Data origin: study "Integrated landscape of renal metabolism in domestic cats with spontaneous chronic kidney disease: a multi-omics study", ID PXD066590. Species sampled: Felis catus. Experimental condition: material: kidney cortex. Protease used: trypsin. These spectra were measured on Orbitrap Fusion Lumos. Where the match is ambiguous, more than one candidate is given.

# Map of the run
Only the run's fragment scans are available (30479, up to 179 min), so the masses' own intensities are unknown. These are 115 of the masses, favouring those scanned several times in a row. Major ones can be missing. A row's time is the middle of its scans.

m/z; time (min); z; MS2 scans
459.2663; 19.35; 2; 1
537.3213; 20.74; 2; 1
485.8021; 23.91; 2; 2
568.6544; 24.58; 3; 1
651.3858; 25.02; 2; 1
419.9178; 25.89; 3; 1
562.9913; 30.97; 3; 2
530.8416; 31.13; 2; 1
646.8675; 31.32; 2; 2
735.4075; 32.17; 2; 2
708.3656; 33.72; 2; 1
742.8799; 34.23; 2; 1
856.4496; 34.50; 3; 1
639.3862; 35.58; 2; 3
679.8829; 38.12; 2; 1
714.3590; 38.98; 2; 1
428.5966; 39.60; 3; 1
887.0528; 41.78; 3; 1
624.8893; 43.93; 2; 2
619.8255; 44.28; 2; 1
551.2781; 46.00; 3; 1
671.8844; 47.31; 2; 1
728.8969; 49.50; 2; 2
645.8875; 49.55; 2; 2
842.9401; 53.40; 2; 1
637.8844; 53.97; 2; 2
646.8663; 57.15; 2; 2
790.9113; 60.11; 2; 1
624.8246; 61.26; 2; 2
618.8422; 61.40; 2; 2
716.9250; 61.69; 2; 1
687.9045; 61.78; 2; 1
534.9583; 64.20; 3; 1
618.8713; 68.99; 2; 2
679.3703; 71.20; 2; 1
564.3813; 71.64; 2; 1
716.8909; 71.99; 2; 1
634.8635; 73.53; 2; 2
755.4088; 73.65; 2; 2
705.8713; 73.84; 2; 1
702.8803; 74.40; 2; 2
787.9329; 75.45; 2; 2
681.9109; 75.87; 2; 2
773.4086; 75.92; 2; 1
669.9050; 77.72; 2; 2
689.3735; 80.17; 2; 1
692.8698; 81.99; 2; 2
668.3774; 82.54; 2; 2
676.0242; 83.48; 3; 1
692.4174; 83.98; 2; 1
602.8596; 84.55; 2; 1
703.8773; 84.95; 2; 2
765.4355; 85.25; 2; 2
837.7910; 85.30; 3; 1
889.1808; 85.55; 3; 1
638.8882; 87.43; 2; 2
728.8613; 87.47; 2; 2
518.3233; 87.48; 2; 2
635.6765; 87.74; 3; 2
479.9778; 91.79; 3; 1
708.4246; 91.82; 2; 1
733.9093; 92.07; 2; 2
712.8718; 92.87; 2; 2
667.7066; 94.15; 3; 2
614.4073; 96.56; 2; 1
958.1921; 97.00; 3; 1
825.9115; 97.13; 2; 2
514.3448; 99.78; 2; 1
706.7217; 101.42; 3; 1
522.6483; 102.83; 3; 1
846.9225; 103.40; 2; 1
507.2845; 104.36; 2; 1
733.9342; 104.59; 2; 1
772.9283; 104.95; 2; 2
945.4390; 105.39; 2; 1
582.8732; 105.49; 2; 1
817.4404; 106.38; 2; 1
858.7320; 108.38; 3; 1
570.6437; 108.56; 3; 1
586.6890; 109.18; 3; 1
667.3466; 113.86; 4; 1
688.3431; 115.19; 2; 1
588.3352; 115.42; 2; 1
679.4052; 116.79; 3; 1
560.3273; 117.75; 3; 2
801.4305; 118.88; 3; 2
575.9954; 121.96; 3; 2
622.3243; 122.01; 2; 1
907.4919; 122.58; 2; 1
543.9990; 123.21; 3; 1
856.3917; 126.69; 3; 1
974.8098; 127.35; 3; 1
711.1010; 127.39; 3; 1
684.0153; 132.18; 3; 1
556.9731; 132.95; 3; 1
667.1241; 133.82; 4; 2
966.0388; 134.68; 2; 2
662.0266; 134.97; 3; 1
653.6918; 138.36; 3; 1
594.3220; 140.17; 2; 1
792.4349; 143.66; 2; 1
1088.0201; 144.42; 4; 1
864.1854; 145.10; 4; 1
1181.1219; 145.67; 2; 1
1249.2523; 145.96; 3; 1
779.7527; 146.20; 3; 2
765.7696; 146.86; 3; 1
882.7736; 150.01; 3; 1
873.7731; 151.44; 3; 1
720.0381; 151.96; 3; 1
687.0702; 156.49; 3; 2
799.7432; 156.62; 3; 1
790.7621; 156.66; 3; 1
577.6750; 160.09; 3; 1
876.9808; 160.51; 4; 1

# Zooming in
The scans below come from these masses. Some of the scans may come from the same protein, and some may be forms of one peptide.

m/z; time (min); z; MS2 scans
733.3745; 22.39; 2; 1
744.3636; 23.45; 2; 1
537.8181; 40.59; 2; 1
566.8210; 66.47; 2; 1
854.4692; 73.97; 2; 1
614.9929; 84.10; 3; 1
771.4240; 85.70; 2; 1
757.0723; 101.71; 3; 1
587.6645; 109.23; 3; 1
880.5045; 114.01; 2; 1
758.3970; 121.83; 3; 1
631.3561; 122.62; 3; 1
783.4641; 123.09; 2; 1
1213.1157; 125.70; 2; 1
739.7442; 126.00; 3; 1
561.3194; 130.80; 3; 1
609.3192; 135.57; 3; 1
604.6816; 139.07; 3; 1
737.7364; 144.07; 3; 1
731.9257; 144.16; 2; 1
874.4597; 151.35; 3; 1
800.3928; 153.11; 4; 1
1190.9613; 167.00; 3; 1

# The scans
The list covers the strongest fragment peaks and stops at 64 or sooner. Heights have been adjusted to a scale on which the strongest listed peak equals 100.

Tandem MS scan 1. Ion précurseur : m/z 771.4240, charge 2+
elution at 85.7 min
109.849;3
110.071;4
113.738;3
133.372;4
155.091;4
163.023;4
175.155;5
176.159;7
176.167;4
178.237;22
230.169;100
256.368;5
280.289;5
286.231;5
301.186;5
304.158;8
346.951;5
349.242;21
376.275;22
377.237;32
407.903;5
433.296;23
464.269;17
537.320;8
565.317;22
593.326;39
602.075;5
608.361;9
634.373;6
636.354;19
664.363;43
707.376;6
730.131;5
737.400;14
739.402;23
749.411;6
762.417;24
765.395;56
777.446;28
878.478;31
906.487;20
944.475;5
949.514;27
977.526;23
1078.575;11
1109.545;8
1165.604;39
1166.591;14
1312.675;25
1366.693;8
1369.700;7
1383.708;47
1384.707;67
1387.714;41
Peaks accounted for: 376.275 (y1), 433.296 (y2), 593.326 (y3), 664.363 (y4), 777.446 (y5), 906.487 (y6), 977.526 (y7), 1078.575 (y8), 1165.604 (y9), 377.237 (b1), 464.269 (b2), 565.317 (b3), 636.354 (b4), 765.395 (b5), 878.478 (b6), 949.514 (b7), 1109.545 (b8), 349.242 (a1), 537.320 (a3), 608.361 (a4), 737.400 (a5), 762.417 (p-18^2), 230.169 (tag ion)
Interpretation: (tmt)-FSTAELAC(cam)GK(tmt)
Match confidence: 99%
Source protein: Cubilin (CUBN, A0ABI7YTC7)

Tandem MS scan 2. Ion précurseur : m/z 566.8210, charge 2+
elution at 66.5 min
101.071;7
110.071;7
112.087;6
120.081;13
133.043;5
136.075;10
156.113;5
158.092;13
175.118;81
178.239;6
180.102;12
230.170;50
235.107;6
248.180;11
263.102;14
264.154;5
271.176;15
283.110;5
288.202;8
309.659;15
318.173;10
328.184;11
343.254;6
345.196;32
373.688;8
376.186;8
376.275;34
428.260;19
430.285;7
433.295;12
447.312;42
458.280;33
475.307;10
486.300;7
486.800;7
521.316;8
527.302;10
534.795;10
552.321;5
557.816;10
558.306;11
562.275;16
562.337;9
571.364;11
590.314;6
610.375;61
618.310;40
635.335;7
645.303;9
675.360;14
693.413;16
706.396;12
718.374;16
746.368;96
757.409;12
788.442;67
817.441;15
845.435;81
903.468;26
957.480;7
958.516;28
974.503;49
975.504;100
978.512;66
Peaks accounted for: 175.118 (y1), 288.202 (y2), 675.360 (y5), 788.442 (y6), 345.196 (b1), 458.280 (b2), 618.310 (b3), 746.368 (b4), 845.435 (b5), 958.516 (b6), 158.092 (y1-17), 271.176 (y2-17), 430.285 (a2), 590.314 (a3), 718.374 (a4), 817.441 (a5), 557.816 (p-18^2), 558.306 (p-17^2), 101.071 (Q immonium), 112.087 (R-17 immonium), 133.043 (C(cam) immonium), 230.170 (tag ion)
Interpretation: (tmt)-DLC(cam)QVLR
Match confidence: 99%
Source protein: Ribonuclease inhibitor (RNH1, A0ABI7W5Q9)

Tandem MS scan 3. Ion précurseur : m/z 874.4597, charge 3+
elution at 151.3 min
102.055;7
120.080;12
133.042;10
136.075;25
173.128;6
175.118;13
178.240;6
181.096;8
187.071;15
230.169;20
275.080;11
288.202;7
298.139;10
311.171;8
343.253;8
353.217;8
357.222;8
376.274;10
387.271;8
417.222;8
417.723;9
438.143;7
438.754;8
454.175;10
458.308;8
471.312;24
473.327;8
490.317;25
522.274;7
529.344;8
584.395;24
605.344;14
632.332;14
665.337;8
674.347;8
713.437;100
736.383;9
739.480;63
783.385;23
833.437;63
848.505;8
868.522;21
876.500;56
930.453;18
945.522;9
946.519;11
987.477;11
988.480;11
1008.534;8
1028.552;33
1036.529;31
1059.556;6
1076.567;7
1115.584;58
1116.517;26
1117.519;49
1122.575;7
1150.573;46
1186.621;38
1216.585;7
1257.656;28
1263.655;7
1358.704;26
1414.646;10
Peaks accounted for: 175.118 (y1), 288.202 (y2), 387.271 (y3), 458.308 (y4), 529.344 (y5), 739.480 (y7), 868.522 (y8), 1028.552 (y9), 1115.584 (y10), 1186.621 (y11), 1257.656 (y12), 1358.704 (y13), 343.253 (b1), 471.312 (b2), 584.395 (b3), 713.437 (b4), 876.500 (b5), 1036.529 (b6), 1150.573 (b7), 1263.655 (b8), 848.505 (a5), 1008.534 (a6), 1122.575 (a7), 275.080 (internal-C(cam)N), 353.217 (internal-PLAA), 438.143 (internal-YC(cam)N), 102.055 (E immonium), 133.042 (C(cam) immonium), 136.075 (Y immonium), 230.169 (tag ion)
Interpretation: (tmt)-LQLEYC(cam)NLTAASC(cam)EPLAAVLR
Match confidence: 99%
Source protein: Ribonuclease inhibitor (RNH1, A0ABI7W5Q9)
Apparently also in the isolation window: (tmt)-EYFGGFGEVESIELPMDNK(tmt) (3+, m/z 873.77): 376.274 (y1), 490.317 (y2), 522.274 (b2), 605.344 (y3), 736.383 (y4), 783.385 (b5), 833.437 (y5), 930.453 (b6), 946.519 (y6), 987.477 (b7), 1116.517 (b8)

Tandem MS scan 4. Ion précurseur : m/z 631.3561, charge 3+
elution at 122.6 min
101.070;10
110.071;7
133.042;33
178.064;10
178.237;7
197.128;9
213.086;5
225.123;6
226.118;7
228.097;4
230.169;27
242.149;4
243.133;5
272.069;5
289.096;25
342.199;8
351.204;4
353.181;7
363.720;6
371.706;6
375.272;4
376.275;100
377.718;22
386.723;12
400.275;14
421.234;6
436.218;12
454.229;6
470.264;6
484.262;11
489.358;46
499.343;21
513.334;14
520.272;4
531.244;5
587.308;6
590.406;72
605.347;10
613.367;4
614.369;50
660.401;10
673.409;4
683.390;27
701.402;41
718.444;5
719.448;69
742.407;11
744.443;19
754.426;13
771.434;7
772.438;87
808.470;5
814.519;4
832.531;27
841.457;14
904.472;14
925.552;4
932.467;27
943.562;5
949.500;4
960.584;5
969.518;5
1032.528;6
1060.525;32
Peaks accounted for: 376.275 (y1), 489.358 (y2), 590.406 (y3), 719.448 (y4), 832.531 (y5), 960.584 (y6), 400.275 (b2), 499.343 (b3), 614.369 (b4), 701.402 (b5), 772.438 (b6), 932.467 (b7), 1060.525 (b8), 814.519 (y5-18), 943.562 (y6-17), 683.390 (b5-18), 754.426 (b6-18), 673.409 (a5), 744.443 (a6), 904.472 (a7), 1032.528 (a8), 225.123 (internal-LE-18), 242.149 (internal-QL), 243.133 (internal-LE), 289.096 (internal-C(cam)Q), 101.070 (Q immonium), 133.042 (C(cam) immonium), 230.169 (tag ion)
Interpretation: (tmt)-GLVDSAC(cam)QLETLK(tmt)
Match confidence: 99%
Source protein: Ribonuclease inhibitor (RNH1, A0ABI7W5Q9)

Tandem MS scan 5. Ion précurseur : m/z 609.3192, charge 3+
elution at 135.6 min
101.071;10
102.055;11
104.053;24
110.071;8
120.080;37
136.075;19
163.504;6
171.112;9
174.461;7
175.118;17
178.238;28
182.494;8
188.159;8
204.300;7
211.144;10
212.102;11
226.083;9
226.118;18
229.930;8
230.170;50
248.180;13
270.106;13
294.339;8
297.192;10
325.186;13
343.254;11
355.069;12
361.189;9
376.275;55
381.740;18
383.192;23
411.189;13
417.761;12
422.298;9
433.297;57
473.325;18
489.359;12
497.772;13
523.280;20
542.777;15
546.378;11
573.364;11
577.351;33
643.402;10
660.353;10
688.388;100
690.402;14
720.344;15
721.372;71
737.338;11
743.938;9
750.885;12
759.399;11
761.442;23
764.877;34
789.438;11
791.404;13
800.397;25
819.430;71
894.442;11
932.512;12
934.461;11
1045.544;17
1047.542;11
Peaks accounted for: 376.275 (y1), 433.297 (y2), 577.351 (y4), 894.442 (y7), 343.254 (b1), 573.364 (b3), 688.388 (b4), 819.430 (b5), 932.512 (b6), 1047.542 (b7), 104.053 (M immonium), 230.170 (tag ion)
Interpretation: (tmt)-IMVDMLDSDGSGK(tmt)
Match confidence: 99%
Source protein: Calpain-2 catalytic subunit (CAPN2, A0ABI7WJN4)

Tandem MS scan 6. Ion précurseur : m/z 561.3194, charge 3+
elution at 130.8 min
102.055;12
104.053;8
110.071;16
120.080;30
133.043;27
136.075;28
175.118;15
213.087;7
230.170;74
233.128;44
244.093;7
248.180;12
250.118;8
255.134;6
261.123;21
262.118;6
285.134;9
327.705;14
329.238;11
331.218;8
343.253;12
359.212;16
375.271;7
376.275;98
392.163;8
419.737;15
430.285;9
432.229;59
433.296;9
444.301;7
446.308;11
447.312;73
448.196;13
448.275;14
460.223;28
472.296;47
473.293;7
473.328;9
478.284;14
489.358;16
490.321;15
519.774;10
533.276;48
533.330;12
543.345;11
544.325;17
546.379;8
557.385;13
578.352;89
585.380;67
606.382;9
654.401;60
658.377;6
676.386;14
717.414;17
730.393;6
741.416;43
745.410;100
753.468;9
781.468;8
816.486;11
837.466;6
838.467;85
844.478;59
Peaks accounted for: 376.275 (y1), 447.312 (y2), 578.352 (y3), 741.416 (y4), 838.467 (y5), 419.737 (y5^2), 359.212 (b1), 472.296 (b2), 585.380 (b3), 745.410 (b4), 844.478 (b5), 430.285 (y2-17), 331.218 (a1), 444.301 (a2), 557.385 (a3), 717.414 (a4), 816.486 (a5), 233.128 (internal-PY-28), 261.123 (internal-PY), 392.163 (internal-PYM), 102.055 (E immonium), 104.053 (M immonium), 133.043 (C(cam) immonium), 136.075 (Y immonium), 230.170 (tag ion)
Interpretation: (tmt)-ELIC(cam)VPYMAK(tmt)
Match confidence: 50%
Alternatives: (tmt)-EIIC(cam)VPYMAK(tmt), probability 50%
Source protein: Ankyrin 3 (ANK3, A0ABI7YPN3)

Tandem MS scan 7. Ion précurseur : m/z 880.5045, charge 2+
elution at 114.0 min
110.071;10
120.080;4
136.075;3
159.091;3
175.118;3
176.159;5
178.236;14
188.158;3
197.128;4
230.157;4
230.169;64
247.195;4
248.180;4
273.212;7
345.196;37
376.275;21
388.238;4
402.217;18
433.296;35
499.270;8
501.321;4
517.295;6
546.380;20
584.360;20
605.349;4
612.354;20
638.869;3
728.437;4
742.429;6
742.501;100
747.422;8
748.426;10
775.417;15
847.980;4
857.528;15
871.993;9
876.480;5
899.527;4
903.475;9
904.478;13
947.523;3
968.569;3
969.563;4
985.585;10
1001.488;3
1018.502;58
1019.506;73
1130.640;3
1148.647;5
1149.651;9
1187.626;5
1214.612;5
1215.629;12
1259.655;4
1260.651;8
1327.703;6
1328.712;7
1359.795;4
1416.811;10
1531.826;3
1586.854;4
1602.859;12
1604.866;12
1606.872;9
Peaks accounted for: 376.275 (y1), 433.296 (y2), 546.380 (y3), 742.501 (y5), 857.528 (y6), 985.585 (y7), 1148.647 (y8), 345.196 (b1), 402.217 (b2), 499.270 (b3), 612.354 (b4), 775.417 (b5), 903.475 (b6), 1018.502 (b7), 1214.612 (b9), 1327.703 (b10), 1130.640 (y8-18), 584.360 (a4), 747.422 (a5), 871.993 (p-17^2), 197.128 (internal-PV), 136.075 (Y immonium), 230.169 (tag ion), 1019.506 (b7 isotope), 1328.712 (b10 isotope)
Interpretation: (tmt)-DGPLYQDPVLGK(tmt)
Match confidence: 99%
Source protein: Cubilin (CUBN, A0ABI7YTC7)

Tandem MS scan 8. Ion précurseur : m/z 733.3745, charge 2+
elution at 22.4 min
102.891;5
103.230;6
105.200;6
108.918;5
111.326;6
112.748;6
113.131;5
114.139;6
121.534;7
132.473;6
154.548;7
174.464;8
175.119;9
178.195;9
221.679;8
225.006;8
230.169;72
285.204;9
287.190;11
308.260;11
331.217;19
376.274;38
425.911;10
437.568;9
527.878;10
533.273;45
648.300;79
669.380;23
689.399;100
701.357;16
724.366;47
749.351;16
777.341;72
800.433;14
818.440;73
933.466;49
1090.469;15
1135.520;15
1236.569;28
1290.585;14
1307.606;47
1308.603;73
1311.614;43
Peaks accounted for: 376.274 (y1), 689.399 (y4), 818.440 (y5), 933.466 (y6), 1135.520 (y8), 331.217 (b1), 533.273 (b3), 648.300 (b4), 777.341 (b5), 1090.469 (b8), 800.433 (y5-18), 749.351 (a5), 724.366 (p-18^2), 230.169 (tag ion)
Interpretation: (tmt)-TSDDEPSEK(tmt)
Match confidence: 99%
Source protein: Fructose-1,6-bisphosphatase isozyme 2 (FBP2, A0ABI7WG32)

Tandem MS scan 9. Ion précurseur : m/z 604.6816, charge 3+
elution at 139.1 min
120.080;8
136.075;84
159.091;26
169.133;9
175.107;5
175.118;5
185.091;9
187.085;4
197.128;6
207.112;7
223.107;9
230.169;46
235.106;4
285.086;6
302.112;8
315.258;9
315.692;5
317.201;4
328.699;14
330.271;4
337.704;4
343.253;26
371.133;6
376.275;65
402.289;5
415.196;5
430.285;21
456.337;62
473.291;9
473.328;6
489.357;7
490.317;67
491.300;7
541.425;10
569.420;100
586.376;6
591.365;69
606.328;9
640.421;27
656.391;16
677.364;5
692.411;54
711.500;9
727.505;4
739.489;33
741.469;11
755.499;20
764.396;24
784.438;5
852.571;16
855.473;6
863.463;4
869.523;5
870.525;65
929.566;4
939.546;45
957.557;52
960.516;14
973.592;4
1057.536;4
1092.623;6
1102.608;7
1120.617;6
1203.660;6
Peaks accounted for: 376.275 (y1), 490.317 (y2), 591.365 (y3), 692.411 (y4), 855.473 (y5), 1057.536 (y7), 343.253 (b1), 456.337 (b2), 569.420 (b3), 755.499 (b4), 870.525 (b5), 957.557 (b6), 1120.617 (b7), 473.291 (y2-17), 337.704 (y4-18^2), 939.546 (b6-18), 1102.608 (b7-18), 1203.660 (b8-18), 315.258 (a1), 541.425 (a3), 727.505 (a4), 929.566 (a6), 1092.623 (a7), 302.112 (internal-WD), 415.196 (internal-IWD), 136.075 (Y immonium), 159.091 (W immonium), 230.169 (tag ion)
Interpretation: (tmt)-LIIWDSYTTNK(tmt)
Match confidence: 99%
Source protein: G protein subunit beta 1 (GNB1, A0ABI8AFA2)

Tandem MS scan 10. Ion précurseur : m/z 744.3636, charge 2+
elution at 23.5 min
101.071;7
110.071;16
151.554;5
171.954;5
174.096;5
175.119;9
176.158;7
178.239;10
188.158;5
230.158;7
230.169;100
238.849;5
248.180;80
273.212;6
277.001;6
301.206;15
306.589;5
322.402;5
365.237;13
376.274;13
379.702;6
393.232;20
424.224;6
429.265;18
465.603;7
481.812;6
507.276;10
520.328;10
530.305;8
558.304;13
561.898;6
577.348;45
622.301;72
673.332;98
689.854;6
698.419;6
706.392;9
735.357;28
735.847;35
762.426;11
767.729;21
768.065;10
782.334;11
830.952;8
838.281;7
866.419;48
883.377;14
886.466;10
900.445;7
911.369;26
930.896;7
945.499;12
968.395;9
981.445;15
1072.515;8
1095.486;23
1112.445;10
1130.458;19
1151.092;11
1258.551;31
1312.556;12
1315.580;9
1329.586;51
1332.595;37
Peaks accounted for: 376.274 (y1), 520.328 (y3), 577.348 (y4), 706.392 (y5), 866.419 (y6), 981.445 (y7), 1095.486 (y8), 393.232 (b1), 507.276 (b2), 622.301 (b3), 782.334 (b4), 911.369 (b5), 968.395 (b6), 1112.445 (b8), 365.237 (a1), 883.377 (a5), 735.357 (p-18^2), 735.847 (p-17^2), 230.169 (tag ion)
Interpretation: (tmt)-YNDC(cam)EGGSK(tmt)
Match confidence: 99%
Source protein: Cubilin (CUBN, A0ABI7YTC7)

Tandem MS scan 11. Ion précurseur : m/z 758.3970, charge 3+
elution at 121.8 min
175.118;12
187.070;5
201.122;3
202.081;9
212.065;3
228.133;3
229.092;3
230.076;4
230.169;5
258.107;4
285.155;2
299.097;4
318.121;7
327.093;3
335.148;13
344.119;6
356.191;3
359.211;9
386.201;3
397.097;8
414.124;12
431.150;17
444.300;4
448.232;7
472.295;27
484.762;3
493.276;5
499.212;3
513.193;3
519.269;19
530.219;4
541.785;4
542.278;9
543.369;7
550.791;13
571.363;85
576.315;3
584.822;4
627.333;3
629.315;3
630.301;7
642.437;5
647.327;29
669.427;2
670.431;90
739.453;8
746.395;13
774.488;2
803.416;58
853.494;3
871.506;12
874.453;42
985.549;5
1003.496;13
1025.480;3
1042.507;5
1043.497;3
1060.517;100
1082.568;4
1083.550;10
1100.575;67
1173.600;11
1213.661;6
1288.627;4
Peaks accounted for: 175.118 (y1), 335.148 (y2), 448.232 (y3), 519.269 (y4), 647.327 (y5), 746.395 (y6), 803.416 (y7), 874.453 (y8), 1003.496 (y9), 1060.517 (y10), 1173.600 (y11), 1288.627 (y12), 359.211 (b1), 472.295 (b2), 571.363 (b3), 670.431 (b4), 871.506 (b6), 985.549 (b7), 1100.575 (b8), 1213.661 (b9), 318.121 (y2-17), 630.301 (y5-17), 1042.507 (y10-18), 1043.497 (y10-17), 739.453 (b5-18), 853.494 (b6-18), 1082.568 (b8-18), 1083.550 (b8-17), 444.300 (a2), 543.369 (a3), 642.437 (a4), 187.070 (internal-GE), 202.081 (internal-SN), 228.133 (internal-VQ), 229.092 (internal-NN), 230.076 (internal-ND), 258.107 (internal-GEA), 285.155 (internal-GVQ), 344.119 (internal-NND), 356.191 (internal-AGVQ), 431.150 (internal-SNND), 230.169 (tag ion)
Interpretation: (tmt)-ELVVSNNDIGEAGVQALC(cam)R
Match confidence: 99%
Source protein: Ribonuclease inhibitor (RNH1, A0ABI7W5Q9)

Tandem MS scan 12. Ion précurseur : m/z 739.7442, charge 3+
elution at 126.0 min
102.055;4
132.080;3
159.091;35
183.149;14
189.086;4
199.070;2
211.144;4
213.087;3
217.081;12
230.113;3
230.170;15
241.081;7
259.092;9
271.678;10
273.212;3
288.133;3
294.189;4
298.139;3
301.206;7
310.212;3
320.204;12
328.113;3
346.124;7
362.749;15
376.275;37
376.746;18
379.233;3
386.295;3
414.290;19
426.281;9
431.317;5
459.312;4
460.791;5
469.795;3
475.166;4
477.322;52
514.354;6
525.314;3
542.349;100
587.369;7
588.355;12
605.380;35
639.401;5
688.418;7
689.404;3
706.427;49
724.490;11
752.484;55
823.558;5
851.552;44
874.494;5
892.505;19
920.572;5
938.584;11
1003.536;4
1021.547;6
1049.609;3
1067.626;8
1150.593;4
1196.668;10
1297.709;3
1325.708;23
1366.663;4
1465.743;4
Peaks accounted for: 376.275 (y1), 477.322 (y2), 605.380 (y3), 706.427 (y4), 892.505 (y5), 1021.547 (y6), 1150.593 (y7), 1366.663 (y9), 1465.743 (y10), 301.206 (b1), 414.290 (b2), 542.349 (b3), 639.401 (b4), 752.484 (b5), 851.552 (b6), 938.584 (b7), 1067.626 (b8), 1196.668 (b9), 1325.708 (b10), 459.312 (y2-18), 587.369 (y3-18), 588.355 (y3-17), 294.189 (y3-18^2), 688.418 (y4-18), 689.404 (y4-17), 874.494 (y5-18), 1003.536 (y6-18), 920.572 (b7-18), 1049.609 (b8-18), 273.212 (a1), 386.295 (a2), 514.354 (a3), 724.490 (a5), 823.558 (a6), 1297.709 (a10), 183.149 (internal-PI-28), 189.086 (internal-SE-28), 199.070 (internal-SE-18), 211.144 (internal-PI), 217.081 (internal-SE), 230.113 (internal-TQ), 241.081 (internal-EE-18), 259.092 (internal-EE), 288.133 (internal-WT), 310.212 (internal-PIV), 328.113 (internal-SEE-18), 346.124 (internal-SEE), 475.166 (internal-SEEE), 102.055 (E immonium), 159.091 (W immonium), 230.170 (tag ion)
Interpretation: (tmt)-ALQPIVSEEEWTQTK(tmt)
Match confidence: 99%
Source protein: Choline/carnitine acyltransferase domain-containing protein (CRAT, A0ABI7XV32)

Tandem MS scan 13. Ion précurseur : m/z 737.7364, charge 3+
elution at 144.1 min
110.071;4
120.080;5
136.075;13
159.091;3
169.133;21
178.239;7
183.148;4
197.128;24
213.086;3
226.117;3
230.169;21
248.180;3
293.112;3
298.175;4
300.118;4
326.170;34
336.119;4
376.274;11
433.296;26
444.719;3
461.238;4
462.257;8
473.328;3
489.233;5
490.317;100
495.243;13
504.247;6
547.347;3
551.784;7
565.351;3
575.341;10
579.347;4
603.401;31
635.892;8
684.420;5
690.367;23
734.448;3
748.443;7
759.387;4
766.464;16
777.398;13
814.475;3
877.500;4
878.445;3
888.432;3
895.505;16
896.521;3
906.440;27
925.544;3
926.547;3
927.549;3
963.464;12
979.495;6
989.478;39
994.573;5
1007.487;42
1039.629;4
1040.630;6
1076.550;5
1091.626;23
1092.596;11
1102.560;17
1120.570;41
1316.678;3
Peaks accounted for: 376.274 (y1), 433.296 (y2), 490.317 (y3), 603.401 (y4), 766.464 (y5), 895.505 (y6), 994.573 (y7), 1091.626 (y8), 462.257 (b2), 575.341 (b3), 690.367 (b4), 777.398 (b5), 906.440 (b6), 1007.487 (b7), 1120.570 (b8), 877.500 (y6-18), 759.387 (b5-18), 888.432 (b6-18), 989.478 (b7-18), 1102.560 (b8-18), 547.347 (a3), 878.445 (a6), 979.495 (a7), 169.133 (internal-PV-28), 197.128 (internal-PV), 293.112 (internal-EY), 326.170 (internal-PVE), 489.233 (internal-PVEY), 136.075 (Y immonium), 230.169 (tag ion)
Interpretation: (tmt)-TMIDSETLPVEYLGGK(tmt)
Match confidence: 99%
Source protein: Choline/carnitine acyltransferase domain-containing protein (CRAT, A0ABI7XV32)

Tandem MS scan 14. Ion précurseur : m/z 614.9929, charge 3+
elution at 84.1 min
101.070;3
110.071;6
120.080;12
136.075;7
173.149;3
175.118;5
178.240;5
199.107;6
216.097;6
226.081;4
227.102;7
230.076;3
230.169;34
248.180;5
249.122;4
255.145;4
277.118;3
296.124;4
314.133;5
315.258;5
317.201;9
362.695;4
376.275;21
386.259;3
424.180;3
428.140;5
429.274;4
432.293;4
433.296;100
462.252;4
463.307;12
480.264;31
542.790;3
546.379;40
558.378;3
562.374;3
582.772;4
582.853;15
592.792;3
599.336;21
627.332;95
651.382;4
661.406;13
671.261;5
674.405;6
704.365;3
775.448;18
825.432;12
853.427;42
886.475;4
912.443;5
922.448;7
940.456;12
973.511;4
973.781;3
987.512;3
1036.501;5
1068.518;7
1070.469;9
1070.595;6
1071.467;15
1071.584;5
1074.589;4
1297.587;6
Peaks accounted for: 376.275 (y1), 433.296 (y2), 546.379 (y3), 661.406 (y4), 775.448 (y5), 317.201 (b1), 480.264 (b2), 627.332 (b3), 853.427 (b5), 940.456 (b6), 1068.518 (b7), 1297.587 (b9), 886.475 (y6-17), 973.511 (y7-17), 462.252 (b2-18), 922.448 (b6-18), 599.336 (a3), 825.432 (a5), 199.107 (internal-PE-28), 216.097 (internal-SQ), 227.102 (internal-PE), 230.076 (internal-ND), 296.124 (internal-PES-18), 314.133 (internal-PES), 671.261 (internal-PESQND), 101.070 (Q immonium), 120.080 (F immonium), 136.075 (Y immonium), 230.169 (tag ion)
Interpretation: (tmt)-SYFPESQNDIGK(tmt)
Match confidence: 99%
Source protein: Ankyrin 3 (ANK3, A0ABI7YPN3)

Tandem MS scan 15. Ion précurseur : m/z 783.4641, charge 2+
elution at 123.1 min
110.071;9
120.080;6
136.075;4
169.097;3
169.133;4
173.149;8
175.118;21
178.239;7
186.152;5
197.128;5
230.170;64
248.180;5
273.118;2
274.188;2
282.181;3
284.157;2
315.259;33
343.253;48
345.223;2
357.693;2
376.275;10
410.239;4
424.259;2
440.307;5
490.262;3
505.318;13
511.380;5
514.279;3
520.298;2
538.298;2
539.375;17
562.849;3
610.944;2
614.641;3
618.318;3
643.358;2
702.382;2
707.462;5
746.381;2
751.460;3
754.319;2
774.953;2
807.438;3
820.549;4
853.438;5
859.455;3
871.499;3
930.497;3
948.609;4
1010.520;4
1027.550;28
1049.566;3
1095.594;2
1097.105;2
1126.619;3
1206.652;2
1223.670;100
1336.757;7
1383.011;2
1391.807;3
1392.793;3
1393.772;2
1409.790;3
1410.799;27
Peaks accounted for: 175.118 (y1), 490.262 (y4), 618.318 (y5), 746.381 (y6), 859.455 (y7), 930.497 (y8), 1027.550 (y9), 514.279 (y9^2), 1126.619 (y10), 1223.670 (y11), 343.253 (b1), 440.307 (b2), 539.375 (b3), 707.462 (b5), 820.549 (b6), 948.609 (b7), 1391.807 (b11), 273.118 (y2-17), 1010.520 (y9-17), 1206.652 (y11-17), 315.259 (a1), 511.380 (a3), 774.953 (p-17^2), 169.097 (internal-PA), 169.133 (internal-PV-28), 197.128 (internal-PV), 282.181 (internal-PAL), 410.239 (internal-PALQ), 538.298 (internal-PALQQ), 230.170 (tag ion)
Interpretation: (tmt)-LPVPALQQSLDR
Match confidence: 99%
Source protein: Choline/carnitine acyltransferase domain-containing protein (CRAT, A0ABI7XV32)

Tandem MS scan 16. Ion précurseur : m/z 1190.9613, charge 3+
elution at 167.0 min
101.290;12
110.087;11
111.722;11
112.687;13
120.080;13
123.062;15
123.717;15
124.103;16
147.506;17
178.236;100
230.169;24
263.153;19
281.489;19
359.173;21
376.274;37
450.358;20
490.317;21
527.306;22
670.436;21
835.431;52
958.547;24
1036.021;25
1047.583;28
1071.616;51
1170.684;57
Peaks accounted for: 376.274 (y1), 490.317 (y2), 835.431 (y5), 1047.583 (y7), 670.436 (b4), 958.547 (b7), 1071.616 (b8), 1170.684 (b9), 359.173 (internal-INM), 230.169 (tag ion)
Interpretation: (tmt)-LDVLSNSLVINMLQSSYGTC(cam)VLVSEENK(tmt)
Match confidence: 90%
Source protein: Fructose-1,6-bisphosphatase isozyme 2 (FBP2, A0ABI7WG32)

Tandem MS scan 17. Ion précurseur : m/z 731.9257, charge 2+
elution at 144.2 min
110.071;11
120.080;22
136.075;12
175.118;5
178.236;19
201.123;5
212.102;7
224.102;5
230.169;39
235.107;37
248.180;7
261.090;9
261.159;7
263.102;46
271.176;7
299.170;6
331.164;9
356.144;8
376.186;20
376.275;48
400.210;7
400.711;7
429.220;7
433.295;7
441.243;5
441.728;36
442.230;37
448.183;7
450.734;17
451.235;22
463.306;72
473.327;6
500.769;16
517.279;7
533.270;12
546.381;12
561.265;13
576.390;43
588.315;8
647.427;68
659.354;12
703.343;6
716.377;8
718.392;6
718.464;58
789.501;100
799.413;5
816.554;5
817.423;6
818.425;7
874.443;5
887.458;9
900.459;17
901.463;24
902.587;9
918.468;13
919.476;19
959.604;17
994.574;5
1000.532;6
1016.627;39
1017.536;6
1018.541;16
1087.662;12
Peaks accounted for: 376.275 (y1), 463.306 (y2), 576.390 (y3), 647.427 (y4), 718.464 (y5), 789.501 (y6), 902.587 (y7), 959.604 (y8), 1016.627 (y9), 1087.662 (y10), 263.102 (b2), 376.186 (b3), 561.265 (b6), 887.458 (b10), 235.107 (a2), 533.270 (a6), 201.123 (internal-IS), 261.159 (internal-FL), 299.170 (internal-LAGG), 120.080 (F immonium), 230.169 (tag ion)
Interpretation: DFLAGGIAAAISK(tmt)
Match confidence: 99%
Source protein: ADP/ATP translocase (A0ABI7VVB3)

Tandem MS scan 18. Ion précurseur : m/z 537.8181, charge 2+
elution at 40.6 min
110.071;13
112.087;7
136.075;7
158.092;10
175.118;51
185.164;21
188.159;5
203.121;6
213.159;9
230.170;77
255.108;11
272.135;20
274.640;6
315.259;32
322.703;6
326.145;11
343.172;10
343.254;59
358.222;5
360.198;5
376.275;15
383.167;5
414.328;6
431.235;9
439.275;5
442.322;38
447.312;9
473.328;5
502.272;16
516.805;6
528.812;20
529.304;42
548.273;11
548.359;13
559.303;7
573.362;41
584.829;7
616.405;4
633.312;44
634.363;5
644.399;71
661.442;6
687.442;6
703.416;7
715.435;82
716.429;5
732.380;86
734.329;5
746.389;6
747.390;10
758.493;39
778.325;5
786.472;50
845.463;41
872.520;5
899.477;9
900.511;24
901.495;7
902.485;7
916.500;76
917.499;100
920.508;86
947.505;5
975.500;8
Peaks accounted for: 175.118 (y1), 360.198 (y3), 431.235 (y4), 502.272 (y5), 633.312 (y6), 732.380 (y7), 343.254 (b1), 442.322 (b2), 573.362 (b3), 644.399 (b4), 715.435 (b5), 786.472 (b6), 900.511 (b7), 158.092 (y1-17), 272.135 (y2-17), 343.172 (y3-17), 315.259 (a1), 414.328 (a2), 616.405 (a4), 687.442 (a5), 872.520 (a7), 528.812 (p-18^2), 529.304 (p-17^2), 112.087 (R-17 immonium), 230.170 (tag ion)
Interpretation: (tmt)-LVMAAANR
Match confidence: 99%
Source protein: Trifunctional enzyme subunit beta, mitochondrial (HADHB, A0ABI7XL76)

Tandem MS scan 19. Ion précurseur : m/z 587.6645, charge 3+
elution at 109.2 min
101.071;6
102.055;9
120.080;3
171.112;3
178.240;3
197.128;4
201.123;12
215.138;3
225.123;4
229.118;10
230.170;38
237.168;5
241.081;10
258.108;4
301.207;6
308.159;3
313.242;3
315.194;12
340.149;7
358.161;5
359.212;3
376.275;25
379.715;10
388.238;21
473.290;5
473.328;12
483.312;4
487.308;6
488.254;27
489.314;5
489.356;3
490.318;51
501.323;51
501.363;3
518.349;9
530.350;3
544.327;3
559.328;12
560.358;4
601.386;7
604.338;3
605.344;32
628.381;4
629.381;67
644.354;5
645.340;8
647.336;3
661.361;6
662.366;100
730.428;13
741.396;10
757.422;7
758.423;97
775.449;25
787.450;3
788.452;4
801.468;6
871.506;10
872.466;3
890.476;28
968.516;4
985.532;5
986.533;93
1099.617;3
Peaks accounted for: 376.275 (y1), 490.318 (y2), 605.344 (y3), 662.366 (y4), 775.449 (y5), 890.476 (y6), 301.207 (b1), 388.238 (b2), 501.323 (b3), 629.381 (b4), 758.423 (b5), 871.506 (b6), 986.533 (b7), 1099.617 (b8), 473.290 (y2-17), 644.354 (y4-18), 645.340 (y4-17), 379.715 (y5-17^2), 872.466 (y6-18), 483.312 (b3-18), 741.396 (b5-17), 968.516 (b7-18), 473.328 (a3), 601.386 (a4), 730.428 (a5), 171.112 (internal-LG), 201.123 (internal-SL), 229.118 (internal-LD), 258.108 (internal-QE), 340.149 (internal-ELD-18), 358.161 (internal-ELD), 101.071 (Q immonium), 102.055 (E immonium), 230.170 (tag ion)
Interpretation: (tmt)-ASLQELDLGDNK(tmt)
Match confidence: 99%
Source protein: Ribonuclease inhibitor (RNH1, A0ABI7W5Q9)

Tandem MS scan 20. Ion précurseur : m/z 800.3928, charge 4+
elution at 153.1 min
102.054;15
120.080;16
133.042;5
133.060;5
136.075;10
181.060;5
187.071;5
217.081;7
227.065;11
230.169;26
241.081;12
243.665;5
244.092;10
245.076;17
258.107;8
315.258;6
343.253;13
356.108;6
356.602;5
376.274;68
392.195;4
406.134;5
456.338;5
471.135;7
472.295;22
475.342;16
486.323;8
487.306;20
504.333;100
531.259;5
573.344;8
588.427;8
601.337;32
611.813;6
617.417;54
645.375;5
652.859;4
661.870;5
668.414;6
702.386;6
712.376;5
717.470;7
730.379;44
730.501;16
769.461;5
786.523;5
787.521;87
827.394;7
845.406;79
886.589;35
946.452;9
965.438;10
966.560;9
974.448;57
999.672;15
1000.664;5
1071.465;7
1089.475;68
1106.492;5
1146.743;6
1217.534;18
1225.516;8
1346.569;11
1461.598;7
Peaks accounted for: 376.274 (y1), 504.333 (y2), 617.417 (y3), 730.501 (y4), 787.521 (y5), 886.589 (y6), 999.672 (y7), 1146.743 (y8), 343.253 (b1), 472.295 (b2), 601.337 (b3), 730.379 (b4), 845.406 (b5), 974.448 (b6), 1089.475 (b7), 1217.534 (b8), 1346.569 (b9), 1461.598 (b10), 486.323 (y2-18), 487.306 (y2-17), 712.376 (b4-18), 827.394 (b5-18), 1071.465 (b7-18), 315.258 (a1), 573.344 (a3), 702.386 (a4), 946.452 (a6), 187.071 (internal-GE), 217.081 (internal-ES), 227.065 (internal-ED-18), 244.092 (internal-DQ), 245.076 (internal-ED), 258.107 (internal-QE), 102.054 (E immonium), 120.080 (F immonium), 133.042 (C(cam) immonium), 230.169 (tag ion)
Interpretation: (tmt)-LEEEDEDQEDGESGC(cam)TFLVGLIQK(tmt)
Match confidence: 99%
Source protein: Calpain-2 catalytic subunit (CAPN2, A0ABI7WJN4)

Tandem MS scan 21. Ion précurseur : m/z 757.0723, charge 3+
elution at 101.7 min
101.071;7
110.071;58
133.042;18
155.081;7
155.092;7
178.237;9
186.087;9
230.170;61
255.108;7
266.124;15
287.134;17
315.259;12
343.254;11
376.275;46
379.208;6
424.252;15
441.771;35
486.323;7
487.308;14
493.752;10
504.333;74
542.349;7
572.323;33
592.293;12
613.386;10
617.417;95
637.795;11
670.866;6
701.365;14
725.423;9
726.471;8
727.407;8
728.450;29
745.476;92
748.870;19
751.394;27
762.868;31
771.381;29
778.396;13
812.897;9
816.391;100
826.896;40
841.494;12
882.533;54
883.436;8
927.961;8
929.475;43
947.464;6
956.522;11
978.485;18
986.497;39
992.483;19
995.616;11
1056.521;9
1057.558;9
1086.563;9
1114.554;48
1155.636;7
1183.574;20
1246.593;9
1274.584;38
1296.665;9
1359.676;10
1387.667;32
Peaks accounted for: 376.275 (y1), 504.333 (y2), 617.417 (y3), 745.476 (y4), 882.533 (y5), 441.771 (y5^2), 995.616 (y6), 670.866 (y9^2), 727.407 (y10^2), 343.254 (b1), 572.323 (b3), 701.365 (b4), 816.391 (b5), 929.475 (b6), 986.497 (b7), 1114.554 (b8), 1274.584 (b9), 1387.667 (b10), 762.868 (b11^2), 826.896 (b12^2), 883.436 (b13^2), 947.464 (b14^2), 486.323 (y2-18), 487.308 (y2-17), 728.450 (y4-17), 315.259 (a1), 1086.563 (a8), 1246.593 (a9), 1359.676 (a10), 751.394 (p-17^3), 186.087 (internal-GQ), 266.124 (internal-HQ), 379.208 (internal-LHQ), 101.071 (Q immonium), 110.071 (H immonium), 133.042 (C(cam) immonium), 230.170 (tag ion)
Interpretation: (tmt)-LNDEDLGQC(cam)LHQIQK(tmt)
Match confidence: 99%
Source protein: Cubilin (CUBN, A0ABI7YTC7)

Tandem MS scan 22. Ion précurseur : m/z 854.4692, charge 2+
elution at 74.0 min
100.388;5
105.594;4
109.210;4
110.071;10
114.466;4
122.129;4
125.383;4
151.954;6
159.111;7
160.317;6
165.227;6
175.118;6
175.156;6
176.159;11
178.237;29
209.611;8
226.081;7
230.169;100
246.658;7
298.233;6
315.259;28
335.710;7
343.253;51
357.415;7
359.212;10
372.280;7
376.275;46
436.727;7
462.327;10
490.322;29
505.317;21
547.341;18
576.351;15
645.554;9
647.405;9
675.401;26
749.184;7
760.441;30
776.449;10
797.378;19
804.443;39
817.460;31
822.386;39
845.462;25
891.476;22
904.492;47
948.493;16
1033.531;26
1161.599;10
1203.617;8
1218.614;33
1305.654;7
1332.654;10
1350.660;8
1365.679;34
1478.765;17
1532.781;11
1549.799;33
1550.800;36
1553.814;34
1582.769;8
Peaks accounted for: 376.275 (y1), 505.317 (y2), 576.351 (y3), 760.441 (y5), 817.460 (y6), 904.492 (y7), 1033.531 (y8), 1161.599 (y9), 1218.614 (y10), 1365.679 (y11), 343.253 (b1), 490.322 (b2), 547.341 (b3), 675.401 (b4), 804.443 (b5), 891.476 (b6), 948.493 (b7), 1203.617 (b10), 1332.654 (b11), 315.259 (a1), 462.327 (a2), 647.405 (a4), 776.449 (a5), 845.462 (p-18^2), 230.169 (tag ion)
Interpretation: (tmt)-LFGQESGPSAEK(tmt)
Match confidence: 99%
Source protein: FUN14 domain-containing protein 2 (FUNDC2, A0ABI7VTB5)

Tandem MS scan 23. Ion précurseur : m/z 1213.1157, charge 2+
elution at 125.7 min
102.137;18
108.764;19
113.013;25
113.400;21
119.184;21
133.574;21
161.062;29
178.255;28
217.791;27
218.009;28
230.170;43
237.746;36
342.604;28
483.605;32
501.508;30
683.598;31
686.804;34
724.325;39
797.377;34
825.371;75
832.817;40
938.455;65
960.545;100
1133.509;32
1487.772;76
Peaks accounted for: 960.545 (y9), 1487.772 (y14), 724.325 (b4), 825.371 (b5), 938.455 (b6), 1133.509 (b8-17), 797.377 (a5), 230.170 (tag ion)
Interpretation: (tmt)-YC(cam)GNTIPDSIDTSSNIALVR
Match confidence: 60%
Source protein: Cubilin (CUBN, A0ABI7YTC7), if the peptide is right

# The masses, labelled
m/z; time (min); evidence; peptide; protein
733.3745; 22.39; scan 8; (tmt)-TSDDEPSEK(tmt); FBP2
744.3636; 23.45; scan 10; (tmt)-YNDC(cam)EGGSK(tmt); CUBN
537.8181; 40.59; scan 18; (tmt)-LVMAAANR; HADHB
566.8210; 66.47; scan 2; (tmt)-DLC(cam)QVLR; RNH1
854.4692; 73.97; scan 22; (tmt)-LFGQESGPSAEK(tmt); FUNDC2
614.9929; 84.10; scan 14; (tmt)-SYFPESQNDIGK(tmt); ANK3
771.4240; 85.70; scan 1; (tmt)-FSTAELAC(cam)GK(tmt); CUBN
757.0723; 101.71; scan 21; (tmt)-LNDEDLGQC(cam)LHQIQK(tmt); CUBN
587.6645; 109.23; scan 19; (tmt)-ASLQELDLGDNK(tmt); RNH1
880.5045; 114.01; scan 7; (tmt)-DGPLYQDPVLGK(tmt); CUBN
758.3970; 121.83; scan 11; (tmt)-ELVVSNNDIGEAGVQALC(cam)R; RNH1
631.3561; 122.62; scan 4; (tmt)-GLVDSAC(cam)QLETLK(tmt); RNH1
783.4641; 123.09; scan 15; (tmt)-LPVPALQQSLDR; CRAT
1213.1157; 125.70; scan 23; (tmt)-YC(cam)GNTIPDSIDTSSNIALVR (uncertain); CUBN, if the peptide is right
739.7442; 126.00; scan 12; (tmt)-ALQPIVSEEEWTQTK(tmt); CRAT
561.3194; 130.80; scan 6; (tmt)-ELIC(cam)VPYMAK(tmt) (I or L uncertain); ANK3
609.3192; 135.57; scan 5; (tmt)-IMVDMLDSDGSGK(tmt); CAPN2
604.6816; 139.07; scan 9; (tmt)-LIIWDSYTTNK(tmt); GNB1
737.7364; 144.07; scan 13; (tmt)-TMIDSETLPVEYLGGK(tmt); CRAT
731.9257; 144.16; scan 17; DFLAGGIAAAISK(tmt); ADP/ATP translocase (A0ABI7VVB3)
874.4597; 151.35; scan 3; (tmt)-LQLEYC(cam)NLTAASC(cam)EPLAAVLR; RNH1
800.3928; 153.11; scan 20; (tmt)-LEEEDEDQEDGESGC(cam)TFLVGLIQK(tmt); CAPN2
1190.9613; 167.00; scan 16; (tmt)-LDVLSNSLVINMLQSSYGTC(cam)VLVSEENK(tmt); FBP2

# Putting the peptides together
- Scans 1, 7, 10 and 21: 4 peptides of Cubilin (CUBN, A0ABI7YTC7). These scans cover residues 70-84, 211-219, 649-660 and 921-930 of its 3620 residues. Scan 23 may belong here too.
- Scans 2, 3, 4, 11 and 19: 5 peptides of Ribonuclease inhibitor (RNH1, A0ABI7W5Q9). These scans cover residues 185-205, 212-243, 265-276 and 313-319 of its 499 residues.
- Scans 5 and 20: 2 peptides of Calpain-2 catalytic subunit (CAPN2, A0ABI7WJN4). These scans cover residues 391-414 and 579-591 of its 804 residues.
- Scans 6 and 14: 2 peptides of Ankyrin 3 (ANK3, A0ABI7YPN3). These scans cover residues 1314-1323 and 4378-4389 of its 4491 residues.
- Scans 8 and 16: 2 peptides of Fructose-1,6-bisphosphatase isozyme 2 (FBP2, A0ABI7WG32). These scans cover residues 74-101 and 143-151 of its 339 residues.
- Scans 12, 13 and 15: 3 peptides of Choline/carnitine acyltransferase domain-containing protein (CRAT, A0ABI7XV32). These scans cover residues 38-49, 53-67 and 151-166 of its 626 residues.